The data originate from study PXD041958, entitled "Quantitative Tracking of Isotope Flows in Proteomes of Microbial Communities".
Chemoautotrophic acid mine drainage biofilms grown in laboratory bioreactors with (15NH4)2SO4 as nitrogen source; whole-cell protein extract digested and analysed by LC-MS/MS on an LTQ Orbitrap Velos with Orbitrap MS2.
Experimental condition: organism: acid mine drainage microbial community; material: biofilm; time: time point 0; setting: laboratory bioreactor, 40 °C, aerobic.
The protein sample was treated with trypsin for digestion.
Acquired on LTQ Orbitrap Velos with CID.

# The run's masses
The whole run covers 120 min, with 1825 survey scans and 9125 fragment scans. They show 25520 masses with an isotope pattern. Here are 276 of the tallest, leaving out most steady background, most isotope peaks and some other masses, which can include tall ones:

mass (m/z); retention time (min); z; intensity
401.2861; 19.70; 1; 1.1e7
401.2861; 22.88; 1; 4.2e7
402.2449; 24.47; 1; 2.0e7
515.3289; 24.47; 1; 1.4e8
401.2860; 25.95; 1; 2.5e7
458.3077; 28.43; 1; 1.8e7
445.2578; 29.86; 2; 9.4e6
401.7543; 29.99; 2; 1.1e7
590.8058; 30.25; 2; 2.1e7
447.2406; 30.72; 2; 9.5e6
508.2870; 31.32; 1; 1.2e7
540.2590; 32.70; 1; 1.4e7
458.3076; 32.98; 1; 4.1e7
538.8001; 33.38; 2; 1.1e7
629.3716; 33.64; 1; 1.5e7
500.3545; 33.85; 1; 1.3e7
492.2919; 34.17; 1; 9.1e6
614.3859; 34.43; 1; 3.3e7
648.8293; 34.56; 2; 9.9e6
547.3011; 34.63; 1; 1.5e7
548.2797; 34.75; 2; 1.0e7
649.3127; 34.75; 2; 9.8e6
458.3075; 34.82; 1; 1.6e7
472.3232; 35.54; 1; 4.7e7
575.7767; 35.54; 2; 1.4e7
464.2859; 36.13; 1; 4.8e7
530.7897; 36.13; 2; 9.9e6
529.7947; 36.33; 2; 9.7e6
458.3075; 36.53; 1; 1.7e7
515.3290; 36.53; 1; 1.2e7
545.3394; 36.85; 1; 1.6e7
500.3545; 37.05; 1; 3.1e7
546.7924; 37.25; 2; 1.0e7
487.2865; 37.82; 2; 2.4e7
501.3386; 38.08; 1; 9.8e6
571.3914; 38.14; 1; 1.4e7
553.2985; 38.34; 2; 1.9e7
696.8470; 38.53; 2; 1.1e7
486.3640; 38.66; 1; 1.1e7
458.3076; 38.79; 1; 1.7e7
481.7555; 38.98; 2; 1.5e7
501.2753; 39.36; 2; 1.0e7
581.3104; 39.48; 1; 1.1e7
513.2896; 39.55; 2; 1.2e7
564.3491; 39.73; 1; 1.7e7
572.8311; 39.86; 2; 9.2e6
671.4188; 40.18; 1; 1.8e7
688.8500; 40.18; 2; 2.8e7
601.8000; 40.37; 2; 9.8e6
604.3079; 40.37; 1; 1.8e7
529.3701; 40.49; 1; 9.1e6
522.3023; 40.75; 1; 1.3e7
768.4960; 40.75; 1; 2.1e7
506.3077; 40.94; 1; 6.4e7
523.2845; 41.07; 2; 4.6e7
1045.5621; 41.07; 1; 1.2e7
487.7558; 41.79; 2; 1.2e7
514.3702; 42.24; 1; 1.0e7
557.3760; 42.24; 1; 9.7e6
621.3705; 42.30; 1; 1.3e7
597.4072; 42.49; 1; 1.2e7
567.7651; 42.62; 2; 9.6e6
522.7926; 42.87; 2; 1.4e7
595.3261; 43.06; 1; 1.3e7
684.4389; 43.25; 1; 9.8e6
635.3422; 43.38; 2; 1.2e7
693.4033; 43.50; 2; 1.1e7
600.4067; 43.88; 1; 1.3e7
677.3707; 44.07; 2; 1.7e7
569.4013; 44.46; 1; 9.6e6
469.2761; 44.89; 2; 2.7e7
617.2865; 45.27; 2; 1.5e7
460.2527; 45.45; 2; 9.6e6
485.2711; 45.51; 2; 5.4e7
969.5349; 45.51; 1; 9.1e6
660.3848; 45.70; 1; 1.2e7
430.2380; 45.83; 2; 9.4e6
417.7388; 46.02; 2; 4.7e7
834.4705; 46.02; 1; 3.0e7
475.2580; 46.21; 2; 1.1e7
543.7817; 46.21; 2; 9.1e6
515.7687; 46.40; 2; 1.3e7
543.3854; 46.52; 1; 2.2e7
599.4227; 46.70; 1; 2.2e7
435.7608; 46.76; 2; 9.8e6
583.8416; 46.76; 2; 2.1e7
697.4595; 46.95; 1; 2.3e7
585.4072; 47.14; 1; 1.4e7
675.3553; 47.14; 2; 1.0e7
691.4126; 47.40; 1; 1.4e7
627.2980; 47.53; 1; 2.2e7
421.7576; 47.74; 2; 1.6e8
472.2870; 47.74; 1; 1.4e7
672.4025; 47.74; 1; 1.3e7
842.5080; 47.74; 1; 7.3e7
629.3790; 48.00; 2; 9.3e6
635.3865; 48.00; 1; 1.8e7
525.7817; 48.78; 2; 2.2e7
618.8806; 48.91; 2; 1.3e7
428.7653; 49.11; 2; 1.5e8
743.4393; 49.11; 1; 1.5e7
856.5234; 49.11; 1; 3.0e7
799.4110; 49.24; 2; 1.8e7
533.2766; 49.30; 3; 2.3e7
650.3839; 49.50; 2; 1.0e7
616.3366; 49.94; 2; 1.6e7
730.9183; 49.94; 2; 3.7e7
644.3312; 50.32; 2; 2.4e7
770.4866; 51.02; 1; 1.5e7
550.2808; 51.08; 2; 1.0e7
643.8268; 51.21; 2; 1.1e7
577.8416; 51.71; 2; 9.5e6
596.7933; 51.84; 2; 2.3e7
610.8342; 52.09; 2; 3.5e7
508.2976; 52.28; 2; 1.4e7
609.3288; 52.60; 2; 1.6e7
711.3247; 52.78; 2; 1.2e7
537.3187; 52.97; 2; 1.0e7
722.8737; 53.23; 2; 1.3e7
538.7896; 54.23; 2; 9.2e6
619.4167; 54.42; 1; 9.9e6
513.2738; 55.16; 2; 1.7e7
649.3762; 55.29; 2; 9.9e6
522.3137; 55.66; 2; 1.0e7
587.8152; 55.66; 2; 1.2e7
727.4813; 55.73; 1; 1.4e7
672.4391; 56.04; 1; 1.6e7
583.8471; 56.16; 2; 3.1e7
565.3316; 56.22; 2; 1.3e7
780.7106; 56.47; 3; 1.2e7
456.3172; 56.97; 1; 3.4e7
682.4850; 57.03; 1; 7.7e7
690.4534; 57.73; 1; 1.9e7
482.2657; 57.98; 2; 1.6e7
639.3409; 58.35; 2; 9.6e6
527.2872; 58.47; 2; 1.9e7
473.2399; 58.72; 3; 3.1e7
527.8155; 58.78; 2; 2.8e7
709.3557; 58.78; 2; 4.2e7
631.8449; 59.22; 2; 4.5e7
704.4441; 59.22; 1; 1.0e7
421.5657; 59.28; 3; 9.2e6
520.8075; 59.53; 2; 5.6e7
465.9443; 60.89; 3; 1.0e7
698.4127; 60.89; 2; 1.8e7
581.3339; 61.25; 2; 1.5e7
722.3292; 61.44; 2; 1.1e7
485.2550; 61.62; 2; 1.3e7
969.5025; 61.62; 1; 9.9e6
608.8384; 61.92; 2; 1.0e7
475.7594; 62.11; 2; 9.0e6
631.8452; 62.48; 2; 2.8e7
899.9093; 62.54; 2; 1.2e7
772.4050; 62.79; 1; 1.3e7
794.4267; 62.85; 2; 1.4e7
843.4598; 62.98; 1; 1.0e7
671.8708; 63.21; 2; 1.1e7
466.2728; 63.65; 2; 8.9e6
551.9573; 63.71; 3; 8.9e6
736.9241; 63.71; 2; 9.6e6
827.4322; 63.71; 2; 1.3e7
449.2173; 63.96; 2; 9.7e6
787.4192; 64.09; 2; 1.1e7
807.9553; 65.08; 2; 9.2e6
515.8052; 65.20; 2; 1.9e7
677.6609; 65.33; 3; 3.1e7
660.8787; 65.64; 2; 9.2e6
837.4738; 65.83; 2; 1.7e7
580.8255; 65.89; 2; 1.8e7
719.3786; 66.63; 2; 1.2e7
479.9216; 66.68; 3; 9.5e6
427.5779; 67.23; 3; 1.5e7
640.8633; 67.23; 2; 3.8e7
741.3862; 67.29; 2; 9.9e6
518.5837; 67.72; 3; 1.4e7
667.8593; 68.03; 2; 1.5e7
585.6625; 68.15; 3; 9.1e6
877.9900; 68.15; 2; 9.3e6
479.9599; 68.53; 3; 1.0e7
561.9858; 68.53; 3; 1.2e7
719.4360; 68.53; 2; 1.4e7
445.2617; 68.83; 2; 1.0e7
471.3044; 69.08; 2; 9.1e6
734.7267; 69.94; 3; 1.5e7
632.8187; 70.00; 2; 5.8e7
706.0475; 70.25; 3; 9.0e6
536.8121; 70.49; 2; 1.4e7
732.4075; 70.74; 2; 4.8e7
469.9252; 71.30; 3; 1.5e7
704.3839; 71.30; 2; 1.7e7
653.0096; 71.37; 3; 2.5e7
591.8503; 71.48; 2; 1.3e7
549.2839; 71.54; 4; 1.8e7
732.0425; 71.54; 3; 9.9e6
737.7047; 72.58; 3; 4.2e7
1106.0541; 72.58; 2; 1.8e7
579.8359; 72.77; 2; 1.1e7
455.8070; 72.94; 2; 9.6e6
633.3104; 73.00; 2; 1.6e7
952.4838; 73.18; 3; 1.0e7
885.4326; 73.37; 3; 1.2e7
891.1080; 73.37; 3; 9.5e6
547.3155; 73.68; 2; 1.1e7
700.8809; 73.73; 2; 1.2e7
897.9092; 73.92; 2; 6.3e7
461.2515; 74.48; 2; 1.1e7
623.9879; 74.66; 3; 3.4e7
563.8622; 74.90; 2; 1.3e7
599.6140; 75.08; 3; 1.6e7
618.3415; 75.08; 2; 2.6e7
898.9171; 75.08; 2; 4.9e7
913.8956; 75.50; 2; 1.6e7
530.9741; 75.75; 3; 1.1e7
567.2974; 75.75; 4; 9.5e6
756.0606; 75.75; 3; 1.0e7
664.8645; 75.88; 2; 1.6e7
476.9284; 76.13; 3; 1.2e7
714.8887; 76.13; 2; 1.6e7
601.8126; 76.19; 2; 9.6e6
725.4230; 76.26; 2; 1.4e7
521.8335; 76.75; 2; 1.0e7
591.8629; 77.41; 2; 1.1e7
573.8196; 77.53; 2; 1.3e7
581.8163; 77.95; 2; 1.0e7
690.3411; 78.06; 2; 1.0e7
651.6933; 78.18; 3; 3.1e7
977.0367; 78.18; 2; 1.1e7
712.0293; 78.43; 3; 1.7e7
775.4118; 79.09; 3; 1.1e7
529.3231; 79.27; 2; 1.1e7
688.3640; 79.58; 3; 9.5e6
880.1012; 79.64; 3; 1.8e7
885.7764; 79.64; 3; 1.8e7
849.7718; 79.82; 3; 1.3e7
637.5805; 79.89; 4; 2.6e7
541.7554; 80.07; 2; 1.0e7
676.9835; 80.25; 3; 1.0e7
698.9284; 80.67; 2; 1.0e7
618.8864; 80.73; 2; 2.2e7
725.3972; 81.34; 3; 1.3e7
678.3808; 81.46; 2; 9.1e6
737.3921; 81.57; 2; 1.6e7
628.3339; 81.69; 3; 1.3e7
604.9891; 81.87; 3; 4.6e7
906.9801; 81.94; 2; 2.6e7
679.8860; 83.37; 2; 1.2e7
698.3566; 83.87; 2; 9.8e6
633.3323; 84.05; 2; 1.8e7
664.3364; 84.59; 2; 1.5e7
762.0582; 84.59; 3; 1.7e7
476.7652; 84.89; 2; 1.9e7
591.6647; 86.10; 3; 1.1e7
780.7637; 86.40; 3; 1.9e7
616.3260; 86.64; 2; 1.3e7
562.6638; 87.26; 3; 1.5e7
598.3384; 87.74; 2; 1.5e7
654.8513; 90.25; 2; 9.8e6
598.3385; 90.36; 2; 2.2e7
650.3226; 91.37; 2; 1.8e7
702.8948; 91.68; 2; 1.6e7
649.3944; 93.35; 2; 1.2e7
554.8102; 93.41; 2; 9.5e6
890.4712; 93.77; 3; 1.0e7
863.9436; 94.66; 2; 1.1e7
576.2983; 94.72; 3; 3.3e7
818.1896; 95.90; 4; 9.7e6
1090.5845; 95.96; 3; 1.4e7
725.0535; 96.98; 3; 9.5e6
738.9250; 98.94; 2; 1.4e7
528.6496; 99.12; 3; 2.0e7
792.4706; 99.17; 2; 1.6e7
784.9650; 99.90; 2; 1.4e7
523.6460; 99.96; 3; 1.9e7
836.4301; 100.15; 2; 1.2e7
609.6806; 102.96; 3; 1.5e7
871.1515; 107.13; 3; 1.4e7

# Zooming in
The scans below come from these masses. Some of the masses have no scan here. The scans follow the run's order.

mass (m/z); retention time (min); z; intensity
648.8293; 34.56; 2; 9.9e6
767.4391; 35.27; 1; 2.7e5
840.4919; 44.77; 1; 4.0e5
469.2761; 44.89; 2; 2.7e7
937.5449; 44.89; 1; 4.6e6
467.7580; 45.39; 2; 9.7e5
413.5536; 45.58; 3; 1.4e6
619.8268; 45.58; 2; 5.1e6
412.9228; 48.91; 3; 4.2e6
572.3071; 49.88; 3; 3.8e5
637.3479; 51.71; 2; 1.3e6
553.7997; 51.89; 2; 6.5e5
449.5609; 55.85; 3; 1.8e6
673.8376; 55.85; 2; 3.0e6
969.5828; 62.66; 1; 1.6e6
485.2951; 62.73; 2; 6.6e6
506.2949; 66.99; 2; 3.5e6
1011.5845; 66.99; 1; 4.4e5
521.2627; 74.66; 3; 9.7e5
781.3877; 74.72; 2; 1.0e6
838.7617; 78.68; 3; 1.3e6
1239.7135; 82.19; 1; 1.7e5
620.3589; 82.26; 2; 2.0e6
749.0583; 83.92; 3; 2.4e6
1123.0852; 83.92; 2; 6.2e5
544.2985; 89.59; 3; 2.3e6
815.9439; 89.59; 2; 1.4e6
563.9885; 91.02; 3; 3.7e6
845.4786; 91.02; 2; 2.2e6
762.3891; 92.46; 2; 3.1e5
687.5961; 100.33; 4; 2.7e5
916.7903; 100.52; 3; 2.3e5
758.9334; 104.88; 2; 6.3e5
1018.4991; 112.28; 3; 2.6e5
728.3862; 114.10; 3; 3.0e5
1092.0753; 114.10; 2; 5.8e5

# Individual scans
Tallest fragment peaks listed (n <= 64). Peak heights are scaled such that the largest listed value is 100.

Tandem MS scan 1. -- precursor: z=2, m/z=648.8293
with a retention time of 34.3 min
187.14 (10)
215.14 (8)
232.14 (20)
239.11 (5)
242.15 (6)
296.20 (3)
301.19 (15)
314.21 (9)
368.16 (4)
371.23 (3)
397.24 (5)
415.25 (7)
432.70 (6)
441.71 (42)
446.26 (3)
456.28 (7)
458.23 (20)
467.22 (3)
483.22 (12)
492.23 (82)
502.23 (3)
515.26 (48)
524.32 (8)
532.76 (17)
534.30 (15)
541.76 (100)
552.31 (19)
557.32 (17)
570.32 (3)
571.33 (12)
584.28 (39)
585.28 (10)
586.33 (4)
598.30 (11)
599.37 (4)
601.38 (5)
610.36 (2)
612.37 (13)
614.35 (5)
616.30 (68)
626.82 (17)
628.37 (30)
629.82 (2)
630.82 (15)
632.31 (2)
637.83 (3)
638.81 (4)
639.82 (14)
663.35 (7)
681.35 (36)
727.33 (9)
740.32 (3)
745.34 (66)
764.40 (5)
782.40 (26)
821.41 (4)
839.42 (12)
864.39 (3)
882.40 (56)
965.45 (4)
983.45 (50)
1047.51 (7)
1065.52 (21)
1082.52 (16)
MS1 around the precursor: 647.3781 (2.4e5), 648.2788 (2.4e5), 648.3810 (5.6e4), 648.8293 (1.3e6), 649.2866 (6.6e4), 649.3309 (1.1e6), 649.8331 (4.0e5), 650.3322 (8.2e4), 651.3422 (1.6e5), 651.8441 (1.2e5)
Suggested sequence: unassigned

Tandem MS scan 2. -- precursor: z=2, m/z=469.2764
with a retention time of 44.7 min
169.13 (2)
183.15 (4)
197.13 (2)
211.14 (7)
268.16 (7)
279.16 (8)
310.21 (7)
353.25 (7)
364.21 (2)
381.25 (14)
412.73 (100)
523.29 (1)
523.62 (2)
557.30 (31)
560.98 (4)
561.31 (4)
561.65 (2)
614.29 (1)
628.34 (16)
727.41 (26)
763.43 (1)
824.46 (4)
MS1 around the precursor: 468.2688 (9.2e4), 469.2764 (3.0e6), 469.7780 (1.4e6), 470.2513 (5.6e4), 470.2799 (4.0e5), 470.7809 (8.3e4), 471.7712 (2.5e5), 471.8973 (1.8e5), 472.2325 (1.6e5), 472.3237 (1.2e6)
Suggested sequence: IPVAPGVQ(deam)R
Confidence: 95%
Also possible: n/a
Peak assignments:
169.13,int PV-CO
183.15,a2
197.13,int PV
211.14,b2
268.16,int PVA
279.16,y5++
310.21,b3
353.25,a4
364.21,y7++
381.25,b4
412.73,y8++
557.30,y5
628.34,y6
727.41,y7
763.43,b8
824.46,y8

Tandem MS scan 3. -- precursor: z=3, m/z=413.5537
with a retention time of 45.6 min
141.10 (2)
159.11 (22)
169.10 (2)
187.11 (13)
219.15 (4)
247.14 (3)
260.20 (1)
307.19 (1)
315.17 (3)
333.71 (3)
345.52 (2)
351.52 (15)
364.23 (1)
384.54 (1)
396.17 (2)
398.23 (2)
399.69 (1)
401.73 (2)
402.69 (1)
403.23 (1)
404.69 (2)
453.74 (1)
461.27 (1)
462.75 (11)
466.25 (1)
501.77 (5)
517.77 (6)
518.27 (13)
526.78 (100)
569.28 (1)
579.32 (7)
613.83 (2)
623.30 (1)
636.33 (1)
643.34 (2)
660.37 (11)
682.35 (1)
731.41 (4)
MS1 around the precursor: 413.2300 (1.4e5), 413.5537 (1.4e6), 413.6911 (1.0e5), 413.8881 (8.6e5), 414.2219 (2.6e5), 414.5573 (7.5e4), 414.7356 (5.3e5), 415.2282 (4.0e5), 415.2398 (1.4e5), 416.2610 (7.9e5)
Suggested sequence: SVQEEGHALLR
Confidence: 90%
Also possible: n/a
Peak assignments:
159.11,a2
169.10,b2-H2O
187.11,b2
315.17,b3
333.71,y6++
351.52,y9+++
384.54,y10+++
398.23,y7++
453.74,y8-H2O++
462.75,y8++
517.77,y9-H2O++
518.27,y9-NH3++
526.78,y9++

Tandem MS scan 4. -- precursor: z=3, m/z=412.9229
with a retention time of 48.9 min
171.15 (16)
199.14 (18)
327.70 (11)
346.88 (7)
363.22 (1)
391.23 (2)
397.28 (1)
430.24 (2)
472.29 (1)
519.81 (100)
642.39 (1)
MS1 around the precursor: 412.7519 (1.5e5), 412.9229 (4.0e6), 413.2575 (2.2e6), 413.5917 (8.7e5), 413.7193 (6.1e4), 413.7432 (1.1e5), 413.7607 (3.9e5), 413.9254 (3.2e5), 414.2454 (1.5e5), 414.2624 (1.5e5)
Suggested sequence: VVPDKPLVIEK
Confidence: 60%
Also possible: none of these [40%]
Peak assignments:
171.15,a2
199.14,b2
346.88,y9+++
519.81,y9++

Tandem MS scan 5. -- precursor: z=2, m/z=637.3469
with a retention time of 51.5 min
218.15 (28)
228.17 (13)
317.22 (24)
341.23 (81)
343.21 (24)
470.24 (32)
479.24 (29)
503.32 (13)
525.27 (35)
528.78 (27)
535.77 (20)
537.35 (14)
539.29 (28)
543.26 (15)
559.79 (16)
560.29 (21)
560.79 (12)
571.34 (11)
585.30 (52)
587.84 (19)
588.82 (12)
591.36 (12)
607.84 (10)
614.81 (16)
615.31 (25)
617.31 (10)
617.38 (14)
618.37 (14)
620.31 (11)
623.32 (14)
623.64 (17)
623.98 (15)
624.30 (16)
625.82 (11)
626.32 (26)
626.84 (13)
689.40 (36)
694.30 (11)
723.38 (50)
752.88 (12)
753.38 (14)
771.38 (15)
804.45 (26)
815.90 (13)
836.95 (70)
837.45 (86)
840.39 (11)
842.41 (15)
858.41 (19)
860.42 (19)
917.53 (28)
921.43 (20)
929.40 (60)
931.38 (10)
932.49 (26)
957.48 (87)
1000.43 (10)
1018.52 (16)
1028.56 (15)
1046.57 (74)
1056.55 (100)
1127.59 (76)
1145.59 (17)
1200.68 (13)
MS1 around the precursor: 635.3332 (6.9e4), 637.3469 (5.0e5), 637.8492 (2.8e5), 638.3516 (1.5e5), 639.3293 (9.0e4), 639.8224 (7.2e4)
Suggested sequence: VREAEWSVVAK
Confidence: 99%
Also possible: n/a
Peak assignments:
218.15,y2
317.22,y3
470.24,b8-H2O++
479.24,b8++
503.32,y5
528.78,b9++
585.30,b5
689.40,y6
771.38,b6
840.39,b7-H2O
858.41,b7
957.48,b8
1018.52,y9
1028.56,a9
1056.55,b9
1127.59,b10

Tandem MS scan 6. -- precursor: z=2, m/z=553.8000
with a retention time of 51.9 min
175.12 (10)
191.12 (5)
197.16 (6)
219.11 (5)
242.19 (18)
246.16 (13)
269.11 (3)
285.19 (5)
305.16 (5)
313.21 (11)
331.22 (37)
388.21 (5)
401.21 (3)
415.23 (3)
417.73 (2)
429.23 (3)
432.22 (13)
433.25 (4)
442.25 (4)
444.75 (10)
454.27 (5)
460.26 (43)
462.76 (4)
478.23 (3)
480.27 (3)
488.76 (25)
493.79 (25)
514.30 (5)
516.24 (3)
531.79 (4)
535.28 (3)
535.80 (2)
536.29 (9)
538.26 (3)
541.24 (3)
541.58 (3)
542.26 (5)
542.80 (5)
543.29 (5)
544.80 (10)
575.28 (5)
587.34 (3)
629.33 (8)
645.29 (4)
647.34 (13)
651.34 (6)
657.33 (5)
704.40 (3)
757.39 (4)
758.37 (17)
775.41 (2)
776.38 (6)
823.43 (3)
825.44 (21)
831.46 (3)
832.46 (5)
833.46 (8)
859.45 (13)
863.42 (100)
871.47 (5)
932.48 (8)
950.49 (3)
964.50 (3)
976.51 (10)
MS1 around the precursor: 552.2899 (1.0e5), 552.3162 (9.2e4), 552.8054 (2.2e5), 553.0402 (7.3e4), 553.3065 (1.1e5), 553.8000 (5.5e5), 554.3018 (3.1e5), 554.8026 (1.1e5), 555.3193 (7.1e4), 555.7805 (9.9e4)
Suggested sequence: FALTVDERR
Confidence: 99%
Also possible: n/a
Peak assignments:
175.12,y1
191.12,a2
219.11,b2
313.21,y2-H2O
331.22,y2
388.21,y6++
415.23,b4-H2O
429.23,int LTVD
433.25,b4
442.25,y3-H2O
444.75,y7++
460.26,y3
480.27,y8++
514.30,b5-H2O
544.80,parent-H2O++
575.28,y4
629.33,b6-H2O
647.34,b6
657.33,y5-NH3
757.39,y6-H2O
758.37,b7-H2O
775.41,y6
776.38,b7
871.47,y7-NH3
932.48,b8

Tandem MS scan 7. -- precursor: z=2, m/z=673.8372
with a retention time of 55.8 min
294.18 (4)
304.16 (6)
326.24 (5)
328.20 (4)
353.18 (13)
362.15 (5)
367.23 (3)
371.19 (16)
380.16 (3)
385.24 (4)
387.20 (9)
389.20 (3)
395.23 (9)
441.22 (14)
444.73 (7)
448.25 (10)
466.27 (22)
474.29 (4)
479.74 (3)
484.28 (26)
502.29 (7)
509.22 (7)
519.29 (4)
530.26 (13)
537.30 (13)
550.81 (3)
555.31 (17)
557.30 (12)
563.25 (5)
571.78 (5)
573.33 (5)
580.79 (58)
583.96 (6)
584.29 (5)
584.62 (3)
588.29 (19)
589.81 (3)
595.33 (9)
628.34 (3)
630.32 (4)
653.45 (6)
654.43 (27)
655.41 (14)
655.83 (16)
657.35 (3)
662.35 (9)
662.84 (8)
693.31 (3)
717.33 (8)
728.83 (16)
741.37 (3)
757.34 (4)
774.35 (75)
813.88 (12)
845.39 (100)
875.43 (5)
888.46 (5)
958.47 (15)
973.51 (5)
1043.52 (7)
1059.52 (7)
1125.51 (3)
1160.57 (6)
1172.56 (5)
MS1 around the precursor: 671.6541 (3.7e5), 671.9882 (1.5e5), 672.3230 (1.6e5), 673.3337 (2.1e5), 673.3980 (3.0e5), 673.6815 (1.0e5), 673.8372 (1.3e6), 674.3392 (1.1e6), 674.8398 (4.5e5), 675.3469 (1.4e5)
Suggested sequence: SVTTIAGEFHER
Confidence: 99%
Also possible: n/a
Peak assignments:
304.16,y2
371.19,b4-H2O
389.20,b4
441.22,y3
474.29,a5
479.74,y8++
484.28,b5-H2O
502.29,b5
530.26,y9++
555.31,b6-H2O
571.78,y10-H2O++
573.33,b6
580.79,y10++
588.29,y4
630.32,y11++
717.33,y5
741.37,b8-H2O
774.35,y6
845.39,y7
958.47,y8
1043.52,b10
1059.52,y9
1160.57,y10
1172.56,b11

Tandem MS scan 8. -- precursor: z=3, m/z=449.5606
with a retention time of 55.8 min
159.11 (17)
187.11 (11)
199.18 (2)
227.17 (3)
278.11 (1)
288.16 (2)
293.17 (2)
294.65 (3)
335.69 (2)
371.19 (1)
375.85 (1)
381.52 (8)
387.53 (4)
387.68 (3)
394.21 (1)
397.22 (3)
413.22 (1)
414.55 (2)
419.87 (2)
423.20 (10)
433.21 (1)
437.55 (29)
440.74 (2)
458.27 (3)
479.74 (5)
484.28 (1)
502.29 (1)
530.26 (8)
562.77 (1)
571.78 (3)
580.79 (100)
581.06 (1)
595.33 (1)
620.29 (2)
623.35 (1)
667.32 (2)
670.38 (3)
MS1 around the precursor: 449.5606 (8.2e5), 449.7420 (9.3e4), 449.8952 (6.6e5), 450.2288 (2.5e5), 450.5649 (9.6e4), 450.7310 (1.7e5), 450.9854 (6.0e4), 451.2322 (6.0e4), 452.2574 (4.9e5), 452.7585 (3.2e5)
Same neutral mass as scan 7, in a different charge state and at about the same time. The peaks in common include that scan's b5, y8++, y9++ and y10++.
Suggested sequence: SVTTIAGEFHER
Confidence: 99%
Also possible: n/a
Peak assignments:
159.11,a2
187.11,b2
288.16,b3
294.65,y4++
371.19,b4-H2O
387.53,y10+++
387.68,y6++
423.20,y7++
479.74,y8++
484.28,b5-H2O
502.29,b5
530.26,y9++
571.78,y10-H2O++
580.79,y10++

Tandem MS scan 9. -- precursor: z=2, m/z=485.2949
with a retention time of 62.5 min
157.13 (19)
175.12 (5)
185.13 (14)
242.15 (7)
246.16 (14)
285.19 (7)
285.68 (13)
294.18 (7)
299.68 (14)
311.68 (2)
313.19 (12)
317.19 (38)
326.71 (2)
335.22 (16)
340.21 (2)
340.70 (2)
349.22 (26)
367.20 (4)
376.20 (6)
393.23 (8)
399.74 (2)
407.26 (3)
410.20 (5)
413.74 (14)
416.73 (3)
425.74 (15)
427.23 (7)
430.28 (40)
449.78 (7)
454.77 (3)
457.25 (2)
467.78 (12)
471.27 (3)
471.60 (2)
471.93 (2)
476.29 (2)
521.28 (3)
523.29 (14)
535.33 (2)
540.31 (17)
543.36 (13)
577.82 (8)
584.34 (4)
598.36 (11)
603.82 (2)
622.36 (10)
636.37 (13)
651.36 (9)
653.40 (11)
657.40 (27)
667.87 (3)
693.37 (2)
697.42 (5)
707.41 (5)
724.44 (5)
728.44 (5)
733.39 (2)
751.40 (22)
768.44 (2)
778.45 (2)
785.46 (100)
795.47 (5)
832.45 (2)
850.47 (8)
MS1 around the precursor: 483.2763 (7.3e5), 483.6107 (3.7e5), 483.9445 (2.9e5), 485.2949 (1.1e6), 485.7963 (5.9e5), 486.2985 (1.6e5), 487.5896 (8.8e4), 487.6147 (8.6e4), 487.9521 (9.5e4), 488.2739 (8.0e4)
Suggested sequence: ALGANLLAAR
Confidence: 99%
Also possible: n/a
Peak assignments:
157.13,a2
175.12,y1
185.13,b2
242.15,b3
246.16,y2
285.19,a4
313.19,b4
317.19,y3
393.23,y8++
410.20,b5-NH3
427.23,b5
430.28,y4
449.78,y9++
476.29,parent-H2O++
523.29,b6-NH3
540.31,b6
543.36,y5
636.37,b7-NH3
653.40,b7
657.40,y6
707.41,b8-NH3
724.44,b8
728.44,y7
768.44,y8-NH3
778.45,b9-NH3
785.46,y8
795.47,b9

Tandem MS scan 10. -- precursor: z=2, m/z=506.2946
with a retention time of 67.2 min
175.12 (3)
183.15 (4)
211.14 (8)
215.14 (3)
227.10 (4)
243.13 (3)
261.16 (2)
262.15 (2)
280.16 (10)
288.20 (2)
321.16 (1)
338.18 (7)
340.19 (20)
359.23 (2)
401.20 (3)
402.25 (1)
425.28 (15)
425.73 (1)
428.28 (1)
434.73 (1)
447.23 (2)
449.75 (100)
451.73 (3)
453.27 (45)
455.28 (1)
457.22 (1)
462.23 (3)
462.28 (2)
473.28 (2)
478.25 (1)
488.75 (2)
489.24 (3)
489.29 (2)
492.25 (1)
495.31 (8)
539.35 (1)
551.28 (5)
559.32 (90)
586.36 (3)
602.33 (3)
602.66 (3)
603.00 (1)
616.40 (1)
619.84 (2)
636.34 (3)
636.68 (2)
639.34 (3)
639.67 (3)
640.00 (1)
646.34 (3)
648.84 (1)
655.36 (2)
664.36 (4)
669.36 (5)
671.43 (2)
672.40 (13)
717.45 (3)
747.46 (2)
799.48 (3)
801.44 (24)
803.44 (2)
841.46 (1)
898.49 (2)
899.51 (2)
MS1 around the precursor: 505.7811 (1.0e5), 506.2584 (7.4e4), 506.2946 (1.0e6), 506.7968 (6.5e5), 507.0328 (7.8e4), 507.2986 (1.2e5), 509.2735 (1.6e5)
Suggested sequence: LPEIPSLSR
Confidence: 99%
Also possible: n/a
Peak assignments:
175.12,y1
183.15,a2
211.14,b2
215.14,int EI-CO
227.10,int PE
243.13,int EI
262.15,y2
280.16,y5++
340.19,b3
425.28,a4
449.75,y8++
453.27,b4
559.32,y5
672.40,y6
801.44,y7
898.49,y8

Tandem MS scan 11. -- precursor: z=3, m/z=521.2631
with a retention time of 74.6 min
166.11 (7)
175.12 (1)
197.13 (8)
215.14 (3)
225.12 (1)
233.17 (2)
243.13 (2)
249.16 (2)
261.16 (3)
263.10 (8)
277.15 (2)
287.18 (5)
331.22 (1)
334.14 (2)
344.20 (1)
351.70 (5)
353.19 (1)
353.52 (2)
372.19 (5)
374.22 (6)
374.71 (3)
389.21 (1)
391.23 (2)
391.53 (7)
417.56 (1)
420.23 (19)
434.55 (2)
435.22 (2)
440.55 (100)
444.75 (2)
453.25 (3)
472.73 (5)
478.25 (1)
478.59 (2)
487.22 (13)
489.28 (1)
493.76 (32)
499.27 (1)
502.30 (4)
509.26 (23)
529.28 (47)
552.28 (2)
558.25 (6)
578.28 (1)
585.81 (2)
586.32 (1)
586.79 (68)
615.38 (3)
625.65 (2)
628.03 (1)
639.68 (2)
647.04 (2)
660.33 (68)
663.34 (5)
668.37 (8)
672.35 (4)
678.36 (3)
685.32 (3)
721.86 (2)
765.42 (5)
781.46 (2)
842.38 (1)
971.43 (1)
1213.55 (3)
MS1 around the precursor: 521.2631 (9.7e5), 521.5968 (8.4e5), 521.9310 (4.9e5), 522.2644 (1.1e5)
Suggested sequence: EIFN(deam)AFHELERR
Confidence: 99%
Also possible: n/a
Peak assignments:
166.11,y2++
175.12,y1
215.14,a2
225.12,b2-H2O
233.17,int IF-CO
243.13,b2
261.16,int IF
263.10,int FN(deam)
287.18,y4++
331.22,y2
334.14,int FN(deam)A
351.70,y5++
372.19,b3-H2O
391.53,y9+++
420.23,y6++
440.55,y10+++
478.25,y11+++
487.22,b4-H2O
493.76,y7++
529.28,y8++
558.25,b5-H2O
578.28,y9-NH3++
586.79,y9++
660.33,y10++
842.38,b7-H2O
971.43,b8-H2O
1213.55,b10-H2O

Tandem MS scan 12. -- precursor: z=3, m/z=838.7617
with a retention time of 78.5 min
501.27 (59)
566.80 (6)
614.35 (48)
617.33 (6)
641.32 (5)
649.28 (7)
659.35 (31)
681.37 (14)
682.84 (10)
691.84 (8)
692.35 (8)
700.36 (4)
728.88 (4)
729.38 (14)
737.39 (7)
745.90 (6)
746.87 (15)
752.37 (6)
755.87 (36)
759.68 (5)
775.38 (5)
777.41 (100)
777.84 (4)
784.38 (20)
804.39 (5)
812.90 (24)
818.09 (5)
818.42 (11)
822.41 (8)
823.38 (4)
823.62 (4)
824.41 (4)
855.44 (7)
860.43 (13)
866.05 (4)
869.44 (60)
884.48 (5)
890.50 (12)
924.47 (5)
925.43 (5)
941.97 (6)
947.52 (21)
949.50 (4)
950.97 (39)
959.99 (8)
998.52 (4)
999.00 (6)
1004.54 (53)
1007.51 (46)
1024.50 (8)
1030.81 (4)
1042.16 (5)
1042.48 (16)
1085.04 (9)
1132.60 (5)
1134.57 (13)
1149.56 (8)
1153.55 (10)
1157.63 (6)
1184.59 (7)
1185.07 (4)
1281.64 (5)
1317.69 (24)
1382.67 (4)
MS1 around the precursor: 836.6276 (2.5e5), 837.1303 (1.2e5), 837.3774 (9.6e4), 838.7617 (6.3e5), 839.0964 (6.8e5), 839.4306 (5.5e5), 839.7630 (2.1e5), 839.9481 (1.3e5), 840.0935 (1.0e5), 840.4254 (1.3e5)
Suggested sequence: VFVSYAEEVEKTQGGLYIPDAAK
Confidence: 99%
Also possible: n/a
Peak assignments:
501.27,y5
566.80,y11++
614.35,y6
617.33,y12++
641.32,b11++
681.37,y13++
682.84,b12-H2O++
691.84,b12++
692.35,b12++ M+1
737.39,y14-NH3++
745.90,y14++
746.87,b13-H2O++
755.87,b13++
775.38,b14-H2O++
777.41,y7
784.38,b14++
804.39,b15-NH3++
812.90,b15++
860.43,b16-H2O++
869.44,b16++
890.50,y8
924.47,y17++
925.43,b8
941.97,b17-H2O++
947.52,y9
950.97,b17++
959.99,y18++
999.00,b18-NH3++
1004.54,y10
1007.51,b18++
1024.50,b9
1085.04,y20++
1132.60,y11
1134.57,y21++
1153.55,b10
1184.59,b22++
1281.64,b11
1382.67,b12

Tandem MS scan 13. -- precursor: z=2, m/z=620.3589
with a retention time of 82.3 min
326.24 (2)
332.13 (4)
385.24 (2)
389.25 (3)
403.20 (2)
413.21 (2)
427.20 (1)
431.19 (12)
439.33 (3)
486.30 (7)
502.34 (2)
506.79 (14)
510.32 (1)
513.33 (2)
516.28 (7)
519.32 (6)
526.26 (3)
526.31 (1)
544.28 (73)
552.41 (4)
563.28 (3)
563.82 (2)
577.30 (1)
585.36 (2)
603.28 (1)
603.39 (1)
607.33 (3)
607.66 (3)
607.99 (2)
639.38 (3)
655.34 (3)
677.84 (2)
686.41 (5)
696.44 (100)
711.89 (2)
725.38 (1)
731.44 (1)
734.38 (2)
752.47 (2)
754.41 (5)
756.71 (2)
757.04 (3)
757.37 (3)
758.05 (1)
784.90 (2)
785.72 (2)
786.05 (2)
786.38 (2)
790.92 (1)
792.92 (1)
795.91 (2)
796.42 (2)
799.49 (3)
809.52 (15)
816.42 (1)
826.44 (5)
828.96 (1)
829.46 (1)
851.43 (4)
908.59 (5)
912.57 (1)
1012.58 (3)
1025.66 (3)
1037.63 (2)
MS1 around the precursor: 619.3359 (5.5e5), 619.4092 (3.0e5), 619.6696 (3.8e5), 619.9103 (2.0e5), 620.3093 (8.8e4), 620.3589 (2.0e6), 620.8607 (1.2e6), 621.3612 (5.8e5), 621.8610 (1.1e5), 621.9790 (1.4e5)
Suggested sequence: AMEVLPLPTLR
Confidence: 99%
Also possible: n/a
Peak assignments:
332.13,b3
389.25,y3
403.20,a4
431.19,b4
486.30,y4
510.32,y9-H2O++
516.28,a5
519.32,y9++
544.28,b5
696.44,y6
754.41,b7
809.52,y7
908.59,y8
1037.63,y9

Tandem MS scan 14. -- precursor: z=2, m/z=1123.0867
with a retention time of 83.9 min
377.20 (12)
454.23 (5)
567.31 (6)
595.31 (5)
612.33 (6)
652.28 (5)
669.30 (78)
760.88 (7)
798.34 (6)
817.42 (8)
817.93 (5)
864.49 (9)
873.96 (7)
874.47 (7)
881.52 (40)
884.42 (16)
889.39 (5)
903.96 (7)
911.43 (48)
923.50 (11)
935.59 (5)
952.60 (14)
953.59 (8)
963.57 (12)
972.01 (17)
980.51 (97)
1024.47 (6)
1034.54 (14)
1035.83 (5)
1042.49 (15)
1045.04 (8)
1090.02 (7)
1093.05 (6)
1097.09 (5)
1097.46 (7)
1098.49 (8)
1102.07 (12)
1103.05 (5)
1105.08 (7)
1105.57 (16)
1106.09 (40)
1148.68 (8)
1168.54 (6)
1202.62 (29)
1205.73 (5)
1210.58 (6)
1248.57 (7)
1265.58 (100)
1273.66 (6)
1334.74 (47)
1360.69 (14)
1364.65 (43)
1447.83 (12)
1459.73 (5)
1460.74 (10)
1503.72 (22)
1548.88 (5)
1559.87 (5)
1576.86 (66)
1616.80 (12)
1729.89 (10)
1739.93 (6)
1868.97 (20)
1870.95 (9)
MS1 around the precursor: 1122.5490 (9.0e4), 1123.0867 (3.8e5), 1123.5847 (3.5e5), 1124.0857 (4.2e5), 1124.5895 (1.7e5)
Suggested sequence: VGENVLIRVPAGEIEYEVCR
Confidence: 99%
Also possible: n/a
Peak assignments:
377.20,y3
595.31,b6-NH3
612.33,b6
652.28,y5-NH3
669.30,y5
760.88,y13++
798.34,y6
817.42,y14++
864.49,b8-NH3
873.96,y15++
881.52,b8
911.43,y7
923.50,y16++
963.57,b9-NH3
972.01,y17-NH3++
980.51,y17++
1045.04,y18++
1148.68,b11
1265.58,y11
1334.74,b13
1364.65,y12
1447.83,b14
1503.72,y13-NH3
1548.88,a15
1576.86,b15
1616.80,y14-NH3
1729.89,y15-NH3
1739.93,b16
1868.97,b17

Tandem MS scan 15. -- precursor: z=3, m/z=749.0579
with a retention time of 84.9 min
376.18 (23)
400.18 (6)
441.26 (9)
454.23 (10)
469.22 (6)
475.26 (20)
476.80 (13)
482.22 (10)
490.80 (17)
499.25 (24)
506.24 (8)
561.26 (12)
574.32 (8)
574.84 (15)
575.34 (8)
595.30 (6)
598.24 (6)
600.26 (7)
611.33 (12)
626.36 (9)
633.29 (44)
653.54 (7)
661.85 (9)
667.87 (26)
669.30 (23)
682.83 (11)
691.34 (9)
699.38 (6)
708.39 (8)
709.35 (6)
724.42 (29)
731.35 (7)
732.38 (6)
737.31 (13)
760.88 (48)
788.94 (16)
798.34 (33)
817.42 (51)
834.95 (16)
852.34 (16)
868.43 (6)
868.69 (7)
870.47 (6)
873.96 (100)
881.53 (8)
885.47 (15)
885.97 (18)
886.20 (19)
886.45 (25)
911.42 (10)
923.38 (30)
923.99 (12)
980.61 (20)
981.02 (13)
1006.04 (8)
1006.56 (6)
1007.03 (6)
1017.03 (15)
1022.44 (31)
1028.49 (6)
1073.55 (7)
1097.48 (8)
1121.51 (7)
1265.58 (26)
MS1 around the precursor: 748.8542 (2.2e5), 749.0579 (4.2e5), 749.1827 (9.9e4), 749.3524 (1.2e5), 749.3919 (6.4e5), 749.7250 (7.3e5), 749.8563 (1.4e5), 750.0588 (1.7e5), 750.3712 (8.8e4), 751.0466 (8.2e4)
The same neutral mass as scan 14, at another charge. The peaks in common include scan 14's b8, y5, y6, y7, y11, y13++, y14++ and y15++.
Suggested sequence: VGENVLIRVPAGEIEYEVCR
Confidence: 99%
Also possible: n/a
Peak assignments:
400.18,b4
441.26,b8++
482.22,b5-NH3
490.80,b9++
499.25,b5
506.24,y4
574.84,b11++
595.30,b6-NH3
633.29,y11++
667.87,b13++
669.30,y5
682.83,y12++
708.39,b7-NH3
724.42,b14++
760.88,y13++
788.94,b15++
798.34,y6
817.42,y14++
870.47,b16++
873.96,y15++
881.53,b8
911.42,y7
1073.55,y19++
1097.48,y9
1265.58,y11

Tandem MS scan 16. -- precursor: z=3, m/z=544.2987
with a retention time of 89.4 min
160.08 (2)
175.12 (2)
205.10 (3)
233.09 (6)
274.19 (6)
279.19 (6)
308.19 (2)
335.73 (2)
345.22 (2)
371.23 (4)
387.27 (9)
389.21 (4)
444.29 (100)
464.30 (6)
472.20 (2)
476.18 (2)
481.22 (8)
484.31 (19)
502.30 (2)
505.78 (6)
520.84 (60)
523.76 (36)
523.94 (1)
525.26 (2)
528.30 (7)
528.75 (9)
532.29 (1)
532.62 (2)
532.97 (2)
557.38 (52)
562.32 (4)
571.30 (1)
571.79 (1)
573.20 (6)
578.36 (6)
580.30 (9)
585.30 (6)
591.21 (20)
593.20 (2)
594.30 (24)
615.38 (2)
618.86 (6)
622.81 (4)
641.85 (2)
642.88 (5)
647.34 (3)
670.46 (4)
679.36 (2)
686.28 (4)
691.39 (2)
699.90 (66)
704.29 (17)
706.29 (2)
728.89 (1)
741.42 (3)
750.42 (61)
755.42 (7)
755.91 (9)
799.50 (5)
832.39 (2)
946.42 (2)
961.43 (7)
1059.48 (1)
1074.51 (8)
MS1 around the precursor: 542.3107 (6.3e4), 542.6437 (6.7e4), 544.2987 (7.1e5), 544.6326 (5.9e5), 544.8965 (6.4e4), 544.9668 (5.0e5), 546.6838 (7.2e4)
Suggested sequence: MTNEDIKEILGLVR
Confidence: 99%
Also possible: n/a
Peak assignments:
175.12,y1
205.10,a2
233.09,b2
274.19,y2
279.19,y5++
335.73,y6++
371.23,int IKE
387.27,y3
444.29,y4
464.30,y8++
472.20,int NEDI
476.18,b4
481.22,b8++
484.31,int IKEI
520.84,y9++
528.75,b9-H2O++
557.38,y5
573.20,b5-H2O
578.36,y10++
585.30,b10-H2O++
591.21,b5
594.30,b10++
622.81,b11++
642.88,y11++
670.46,y6
679.36,b12++
686.28,b6-H2O
699.90,y12++
704.29,b6
728.89,b13++
741.42,y13-H2O++
750.42,y13++
799.50,y7
832.39,b7
961.43,b8
1074.51,b9

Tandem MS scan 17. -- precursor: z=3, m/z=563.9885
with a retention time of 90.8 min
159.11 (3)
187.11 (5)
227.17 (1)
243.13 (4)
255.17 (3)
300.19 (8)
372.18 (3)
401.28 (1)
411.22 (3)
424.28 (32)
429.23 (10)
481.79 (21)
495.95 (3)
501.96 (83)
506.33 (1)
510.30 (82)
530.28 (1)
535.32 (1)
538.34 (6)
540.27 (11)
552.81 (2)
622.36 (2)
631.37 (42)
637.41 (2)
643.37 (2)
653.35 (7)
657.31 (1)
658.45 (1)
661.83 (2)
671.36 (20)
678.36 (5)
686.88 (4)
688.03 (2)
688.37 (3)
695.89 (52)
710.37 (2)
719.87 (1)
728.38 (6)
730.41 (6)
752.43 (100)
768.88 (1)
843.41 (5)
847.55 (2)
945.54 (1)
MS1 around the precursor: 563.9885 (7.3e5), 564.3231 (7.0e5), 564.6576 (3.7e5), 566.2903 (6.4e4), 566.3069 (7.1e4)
Suggested sequence: SVIEEIGDPLVHIIR
Confidence: 99%
Also possible: n/a
Peak assignments:
159.11,a2
187.11,b2
227.17,int II
243.13,int IE
300.19,b3
372.18,int IEE
411.22,b4-H2O
424.28,y7++
429.23,b4
481.79,y8++
501.96,y13+++
510.30,y9++
538.34,y4
540.27,b5-H2O
622.36,y11-H2O++
631.37,y11++
637.41,y5
643.37,a6
653.35,b6-H2O
671.36,b6
686.88,y12-H2O++
695.89,y12++
710.37,b7-H2O
728.38,b7
752.43,y13++
843.41,b8
847.55,y7

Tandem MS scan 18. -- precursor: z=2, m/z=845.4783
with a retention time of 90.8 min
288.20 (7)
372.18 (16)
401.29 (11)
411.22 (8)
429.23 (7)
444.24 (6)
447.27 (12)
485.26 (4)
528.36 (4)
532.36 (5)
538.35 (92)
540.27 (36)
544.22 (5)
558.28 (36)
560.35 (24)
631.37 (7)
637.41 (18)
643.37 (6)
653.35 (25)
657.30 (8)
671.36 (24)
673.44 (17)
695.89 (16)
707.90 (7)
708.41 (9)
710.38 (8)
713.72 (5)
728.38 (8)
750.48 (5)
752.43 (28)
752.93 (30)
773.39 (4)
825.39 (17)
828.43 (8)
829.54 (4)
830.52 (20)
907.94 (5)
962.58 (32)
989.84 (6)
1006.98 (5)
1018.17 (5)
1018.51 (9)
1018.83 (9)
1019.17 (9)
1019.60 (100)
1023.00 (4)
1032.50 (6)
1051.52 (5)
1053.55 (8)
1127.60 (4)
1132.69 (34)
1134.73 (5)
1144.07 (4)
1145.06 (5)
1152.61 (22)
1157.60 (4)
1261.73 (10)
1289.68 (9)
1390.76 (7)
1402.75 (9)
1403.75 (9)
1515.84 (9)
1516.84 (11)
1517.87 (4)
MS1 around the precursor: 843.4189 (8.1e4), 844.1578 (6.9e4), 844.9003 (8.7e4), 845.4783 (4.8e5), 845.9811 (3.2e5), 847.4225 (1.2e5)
Same neutral mass as scan 17, at another charge and at about the same time. Recurring here: that scan's b4, b6, b7, y4, y5, y11++, y12++ and y13++.
Suggested sequence: SVIEEIGDPLVHIIR
Confidence: 99%
Also possible: n/a
Peak assignments:
288.20,y2
372.18,int IEE
401.29,y3
411.22,b4-H2O
429.23,b4
447.27,int PLVH
538.35,y4
540.27,b5-H2O
558.28,b5
560.35,int PLVHI
631.37,y11++
637.41,y5
653.35,b6-H2O
671.36,b6
673.44,int PLVHII
695.89,y12++
710.38,b7-H2O
728.38,b7
752.43,y13++
752.93,y13++ M+1
825.39,b8-H2O
830.52,y7-NH3
962.58,y8
1019.60,y9
1053.55,b10
1132.69,y10
1152.61,b11
1261.73,y11
1289.68,b12
1390.76,y12
1402.75,b13
1403.75,b13 M+1
1515.84,b14
1516.84,b14 M+1

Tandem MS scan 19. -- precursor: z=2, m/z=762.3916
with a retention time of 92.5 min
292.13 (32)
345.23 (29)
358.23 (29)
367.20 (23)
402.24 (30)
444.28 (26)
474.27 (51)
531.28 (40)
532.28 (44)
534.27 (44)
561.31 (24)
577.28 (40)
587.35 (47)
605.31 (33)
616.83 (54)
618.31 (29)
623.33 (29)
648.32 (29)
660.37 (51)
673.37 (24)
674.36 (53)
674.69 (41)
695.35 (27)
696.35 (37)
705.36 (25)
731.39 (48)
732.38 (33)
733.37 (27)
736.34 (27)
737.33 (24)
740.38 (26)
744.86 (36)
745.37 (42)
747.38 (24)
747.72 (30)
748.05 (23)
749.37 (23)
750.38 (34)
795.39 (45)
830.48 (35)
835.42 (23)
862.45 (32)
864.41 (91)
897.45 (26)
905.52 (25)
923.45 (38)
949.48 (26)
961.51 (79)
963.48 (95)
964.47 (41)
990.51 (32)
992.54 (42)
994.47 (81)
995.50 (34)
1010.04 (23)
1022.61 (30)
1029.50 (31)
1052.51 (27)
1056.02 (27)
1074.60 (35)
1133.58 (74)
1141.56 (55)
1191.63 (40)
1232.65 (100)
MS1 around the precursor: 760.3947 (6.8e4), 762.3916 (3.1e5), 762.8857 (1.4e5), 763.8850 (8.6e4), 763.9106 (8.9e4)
Suggested sequence: YQVGLVQMADMLR
Confidence: 85%
Also possible: none of these [15%]
Peak assignments:
292.13,b2
534.27,y4
561.31,b5
605.31,y5
616.83,y11++
660.37,b6
736.34,y6
864.41,y7
963.48,y8
990.51,b9
1133.58,y10
1232.65,y11

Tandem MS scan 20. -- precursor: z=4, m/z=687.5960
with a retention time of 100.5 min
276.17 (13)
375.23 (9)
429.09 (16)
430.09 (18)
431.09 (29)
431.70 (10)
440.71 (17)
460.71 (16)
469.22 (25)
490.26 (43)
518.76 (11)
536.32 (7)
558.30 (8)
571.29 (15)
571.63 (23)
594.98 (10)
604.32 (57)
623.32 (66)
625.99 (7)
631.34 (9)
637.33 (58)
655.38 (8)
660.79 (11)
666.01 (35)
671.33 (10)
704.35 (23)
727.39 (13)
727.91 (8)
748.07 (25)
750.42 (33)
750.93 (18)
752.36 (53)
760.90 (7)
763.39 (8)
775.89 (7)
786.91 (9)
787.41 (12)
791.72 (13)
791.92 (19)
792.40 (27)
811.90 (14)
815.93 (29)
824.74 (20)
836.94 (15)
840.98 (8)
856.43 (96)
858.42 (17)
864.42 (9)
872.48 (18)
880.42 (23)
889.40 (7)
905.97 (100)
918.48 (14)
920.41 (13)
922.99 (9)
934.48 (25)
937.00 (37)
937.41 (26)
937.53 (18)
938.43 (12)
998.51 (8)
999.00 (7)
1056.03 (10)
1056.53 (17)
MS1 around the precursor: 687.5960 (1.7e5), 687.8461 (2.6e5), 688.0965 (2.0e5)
Suggested sequence: LRFGIGELTDHTLEEVGQDFDVTR
Confidence: 99%
Also possible: n/a
Peak assignments:
276.17,y2
375.23,y3
431.70,y7-H2O++
440.71,y7++
460.71,y8-NH3++
469.22,y8++
490.26,y4
518.76,y9++
571.29,b15+++
571.63,b15+++ M+1
604.32,b16+++
623.32,b17+++
637.33,y5
666.01,b18+++
727.39,b13++
752.36,y6
791.72,b21+++
791.92,b14++
824.74,b22+++
856.43,b15++
858.42,b23+++
880.42,y7
905.97,b16++
920.41,y8-NH3
934.48,b17++
998.51,b18++
1056.03,b19++
1056.53,b19++ M+1

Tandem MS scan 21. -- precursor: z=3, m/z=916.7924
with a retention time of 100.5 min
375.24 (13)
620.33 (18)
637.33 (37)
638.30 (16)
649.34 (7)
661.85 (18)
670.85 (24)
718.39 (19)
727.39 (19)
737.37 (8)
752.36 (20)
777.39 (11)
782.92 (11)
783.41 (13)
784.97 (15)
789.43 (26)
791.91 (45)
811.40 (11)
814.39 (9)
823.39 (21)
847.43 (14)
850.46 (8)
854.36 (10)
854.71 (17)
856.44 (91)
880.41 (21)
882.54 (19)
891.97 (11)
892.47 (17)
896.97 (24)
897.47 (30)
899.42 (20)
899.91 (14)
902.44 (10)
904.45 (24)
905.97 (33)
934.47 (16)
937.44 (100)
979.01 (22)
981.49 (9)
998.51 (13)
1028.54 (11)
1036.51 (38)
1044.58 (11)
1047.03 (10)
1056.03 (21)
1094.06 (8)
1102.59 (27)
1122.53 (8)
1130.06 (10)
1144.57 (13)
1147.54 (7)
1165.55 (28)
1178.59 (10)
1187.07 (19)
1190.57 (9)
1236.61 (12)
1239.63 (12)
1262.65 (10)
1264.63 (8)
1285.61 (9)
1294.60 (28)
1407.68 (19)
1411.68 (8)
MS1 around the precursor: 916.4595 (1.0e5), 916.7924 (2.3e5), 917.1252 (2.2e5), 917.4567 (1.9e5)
Suggested sequence: LRFGIGELTDHTLEEVGQDFDVTR via the M+1 peak
Confidence: 99%
Also possible: n/a
Peak assignments:
375.24,y3
620.33,b11++
637.33,y5
661.85,b12-H2O++
670.85,b12++
718.39,b13-H2O++
727.39,b13++
752.36,y6
782.92,b14-H2O++
783.41,b14-NH3++
791.91,b14++
814.39,y14-H2O++
823.39,y14++
847.43,b15-H2O++
856.44,b15++
880.41,y7
896.97,b16-H2O++
897.47,b16-H2O++ M+1
905.97,b16++
934.47,b17++
937.44,y8
998.51,b18++
1036.51,y9
1047.03,b19-H2O++
1056.03,b19++
1102.59,b10
1147.54,y10-H2O
1165.55,y10
1187.07,b21++
1236.61,b22++
1239.63,b11
1294.60,y11
1407.68,y12

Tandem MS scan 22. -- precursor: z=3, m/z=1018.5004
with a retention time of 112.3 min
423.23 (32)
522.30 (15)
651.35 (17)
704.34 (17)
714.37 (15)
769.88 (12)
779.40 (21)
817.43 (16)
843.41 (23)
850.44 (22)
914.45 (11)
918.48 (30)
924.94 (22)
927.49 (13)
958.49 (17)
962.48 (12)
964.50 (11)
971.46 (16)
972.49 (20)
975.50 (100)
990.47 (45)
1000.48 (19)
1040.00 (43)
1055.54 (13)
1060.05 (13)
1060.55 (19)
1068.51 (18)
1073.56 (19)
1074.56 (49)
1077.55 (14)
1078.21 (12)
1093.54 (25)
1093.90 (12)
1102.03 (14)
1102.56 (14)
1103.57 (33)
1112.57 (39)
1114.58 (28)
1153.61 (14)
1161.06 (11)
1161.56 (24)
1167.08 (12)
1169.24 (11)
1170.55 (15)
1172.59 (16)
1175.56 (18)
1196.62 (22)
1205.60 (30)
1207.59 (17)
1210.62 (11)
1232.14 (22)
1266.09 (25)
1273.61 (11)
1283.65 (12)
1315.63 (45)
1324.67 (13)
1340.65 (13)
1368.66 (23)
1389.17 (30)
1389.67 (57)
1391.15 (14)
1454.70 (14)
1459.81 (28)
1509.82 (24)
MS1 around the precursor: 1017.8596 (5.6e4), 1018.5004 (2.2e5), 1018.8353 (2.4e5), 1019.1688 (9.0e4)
Suggested sequence: GLTGASGAVNVQGEEVQTFDEIAQEVFTR via the M+1 peak
Confidence: 90%
Also possible: n/a
Peak assignments:
423.23,y3
522.30,y4
651.35,y5
714.37,b9
779.40,y6
850.44,y7
927.49,b11
990.47,y17-H2O++
1055.54,b12
1074.56,y9-H2O
1112.57,b13
1161.06,y20-H2O++
1161.56,y20-NH3++
1207.59,y10
1391.15,y26++

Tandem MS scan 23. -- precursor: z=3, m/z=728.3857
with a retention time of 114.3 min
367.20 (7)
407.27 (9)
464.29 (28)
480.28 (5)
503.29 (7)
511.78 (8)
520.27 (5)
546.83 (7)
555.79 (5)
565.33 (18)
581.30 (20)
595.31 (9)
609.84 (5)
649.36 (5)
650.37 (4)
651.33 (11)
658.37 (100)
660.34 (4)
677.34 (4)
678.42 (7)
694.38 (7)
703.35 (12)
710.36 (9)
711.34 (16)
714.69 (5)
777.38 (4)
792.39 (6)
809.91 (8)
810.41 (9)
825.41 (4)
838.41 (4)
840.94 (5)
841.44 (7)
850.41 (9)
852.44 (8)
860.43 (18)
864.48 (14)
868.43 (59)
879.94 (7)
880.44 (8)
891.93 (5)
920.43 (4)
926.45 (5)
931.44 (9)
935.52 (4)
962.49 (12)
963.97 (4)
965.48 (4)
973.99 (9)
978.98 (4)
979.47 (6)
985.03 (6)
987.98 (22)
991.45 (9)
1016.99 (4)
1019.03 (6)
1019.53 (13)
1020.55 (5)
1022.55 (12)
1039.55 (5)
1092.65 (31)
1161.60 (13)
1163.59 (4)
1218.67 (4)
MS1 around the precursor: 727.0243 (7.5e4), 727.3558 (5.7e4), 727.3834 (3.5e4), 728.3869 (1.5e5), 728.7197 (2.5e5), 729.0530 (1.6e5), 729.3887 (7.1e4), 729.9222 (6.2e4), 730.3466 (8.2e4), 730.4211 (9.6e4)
Suggested sequence: IFLESMFPPVSAEGLTGFLK
Confidence: 99%
Also possible: n/a
Peak assignments:
407.27,y3
464.29,y4
503.29,b4
511.78,y10++
565.33,y5
609.84,y12++
649.36,y13-H2O++
658.37,y13++
678.42,y6
703.35,b6-H2O
840.94,y16++
850.41,b7-H2O
864.48,y8
868.43,b7
935.52,y9
965.48,b8
1022.55,y10
1161.60,b10
1218.67,y12

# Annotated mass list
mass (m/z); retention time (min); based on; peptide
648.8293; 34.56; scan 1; unlabelled
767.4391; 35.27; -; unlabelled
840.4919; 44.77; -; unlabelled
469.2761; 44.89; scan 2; IPVAPGVQ(deam)R
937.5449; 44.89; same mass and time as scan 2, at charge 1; IPVAPGVQ(deam)R
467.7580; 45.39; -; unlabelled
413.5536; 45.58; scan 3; SVQEEGHALLR
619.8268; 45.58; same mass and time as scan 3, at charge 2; SVQEEGHALLR
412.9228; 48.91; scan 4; VVPDKPLVIEK (uncertain)
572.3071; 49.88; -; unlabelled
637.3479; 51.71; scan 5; VREAEWSVVAK
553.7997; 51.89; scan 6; FALTVDERR
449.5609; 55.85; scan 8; SVTTIAGEFHER
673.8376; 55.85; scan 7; SVTTIAGEFHER
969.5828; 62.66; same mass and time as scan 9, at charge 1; ALGANLLAAR
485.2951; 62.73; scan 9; ALGANLLAAR
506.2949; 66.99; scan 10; LPEIPSLSR
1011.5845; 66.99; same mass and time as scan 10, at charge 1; LPEIPSLSR
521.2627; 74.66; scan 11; EIFN(deam)AFHELERR
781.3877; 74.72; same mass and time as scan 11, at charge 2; EIFN(deam)AFHELERR
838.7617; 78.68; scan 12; VFVSYAEEVEKTQGGLYIPDAAK
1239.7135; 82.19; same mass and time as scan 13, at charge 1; AMEVLPLPTLR
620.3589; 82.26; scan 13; AMEVLPLPTLR
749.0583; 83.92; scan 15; VGENVLIRVPAGEIEYEVCR
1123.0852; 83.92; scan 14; VGENVLIRVPAGEIEYEVCR
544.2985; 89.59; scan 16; MTNEDIKEILGLVR
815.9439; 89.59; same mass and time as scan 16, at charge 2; MTNEDIKEILGLVR
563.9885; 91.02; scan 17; SVIEEIGDPLVHIIR
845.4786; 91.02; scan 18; SVIEEIGDPLVHIIR
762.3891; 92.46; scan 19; YQVGLVQMADMLR
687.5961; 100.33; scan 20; LRFGIGELTDHTLEEVGQDFDVTR
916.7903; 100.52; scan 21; LRFGIGELTDHTLEEVGQDFDVTR via the M+1 peak
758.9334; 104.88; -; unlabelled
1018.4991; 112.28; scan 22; GLTGASGAVNVQGEEVQTFDEIAQEVFTR via the M+1 peak
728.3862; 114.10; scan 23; IFLESMFPPVSAEGLTGFLK
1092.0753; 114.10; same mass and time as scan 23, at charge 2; IFLESMFPPVSAEGLTGFLK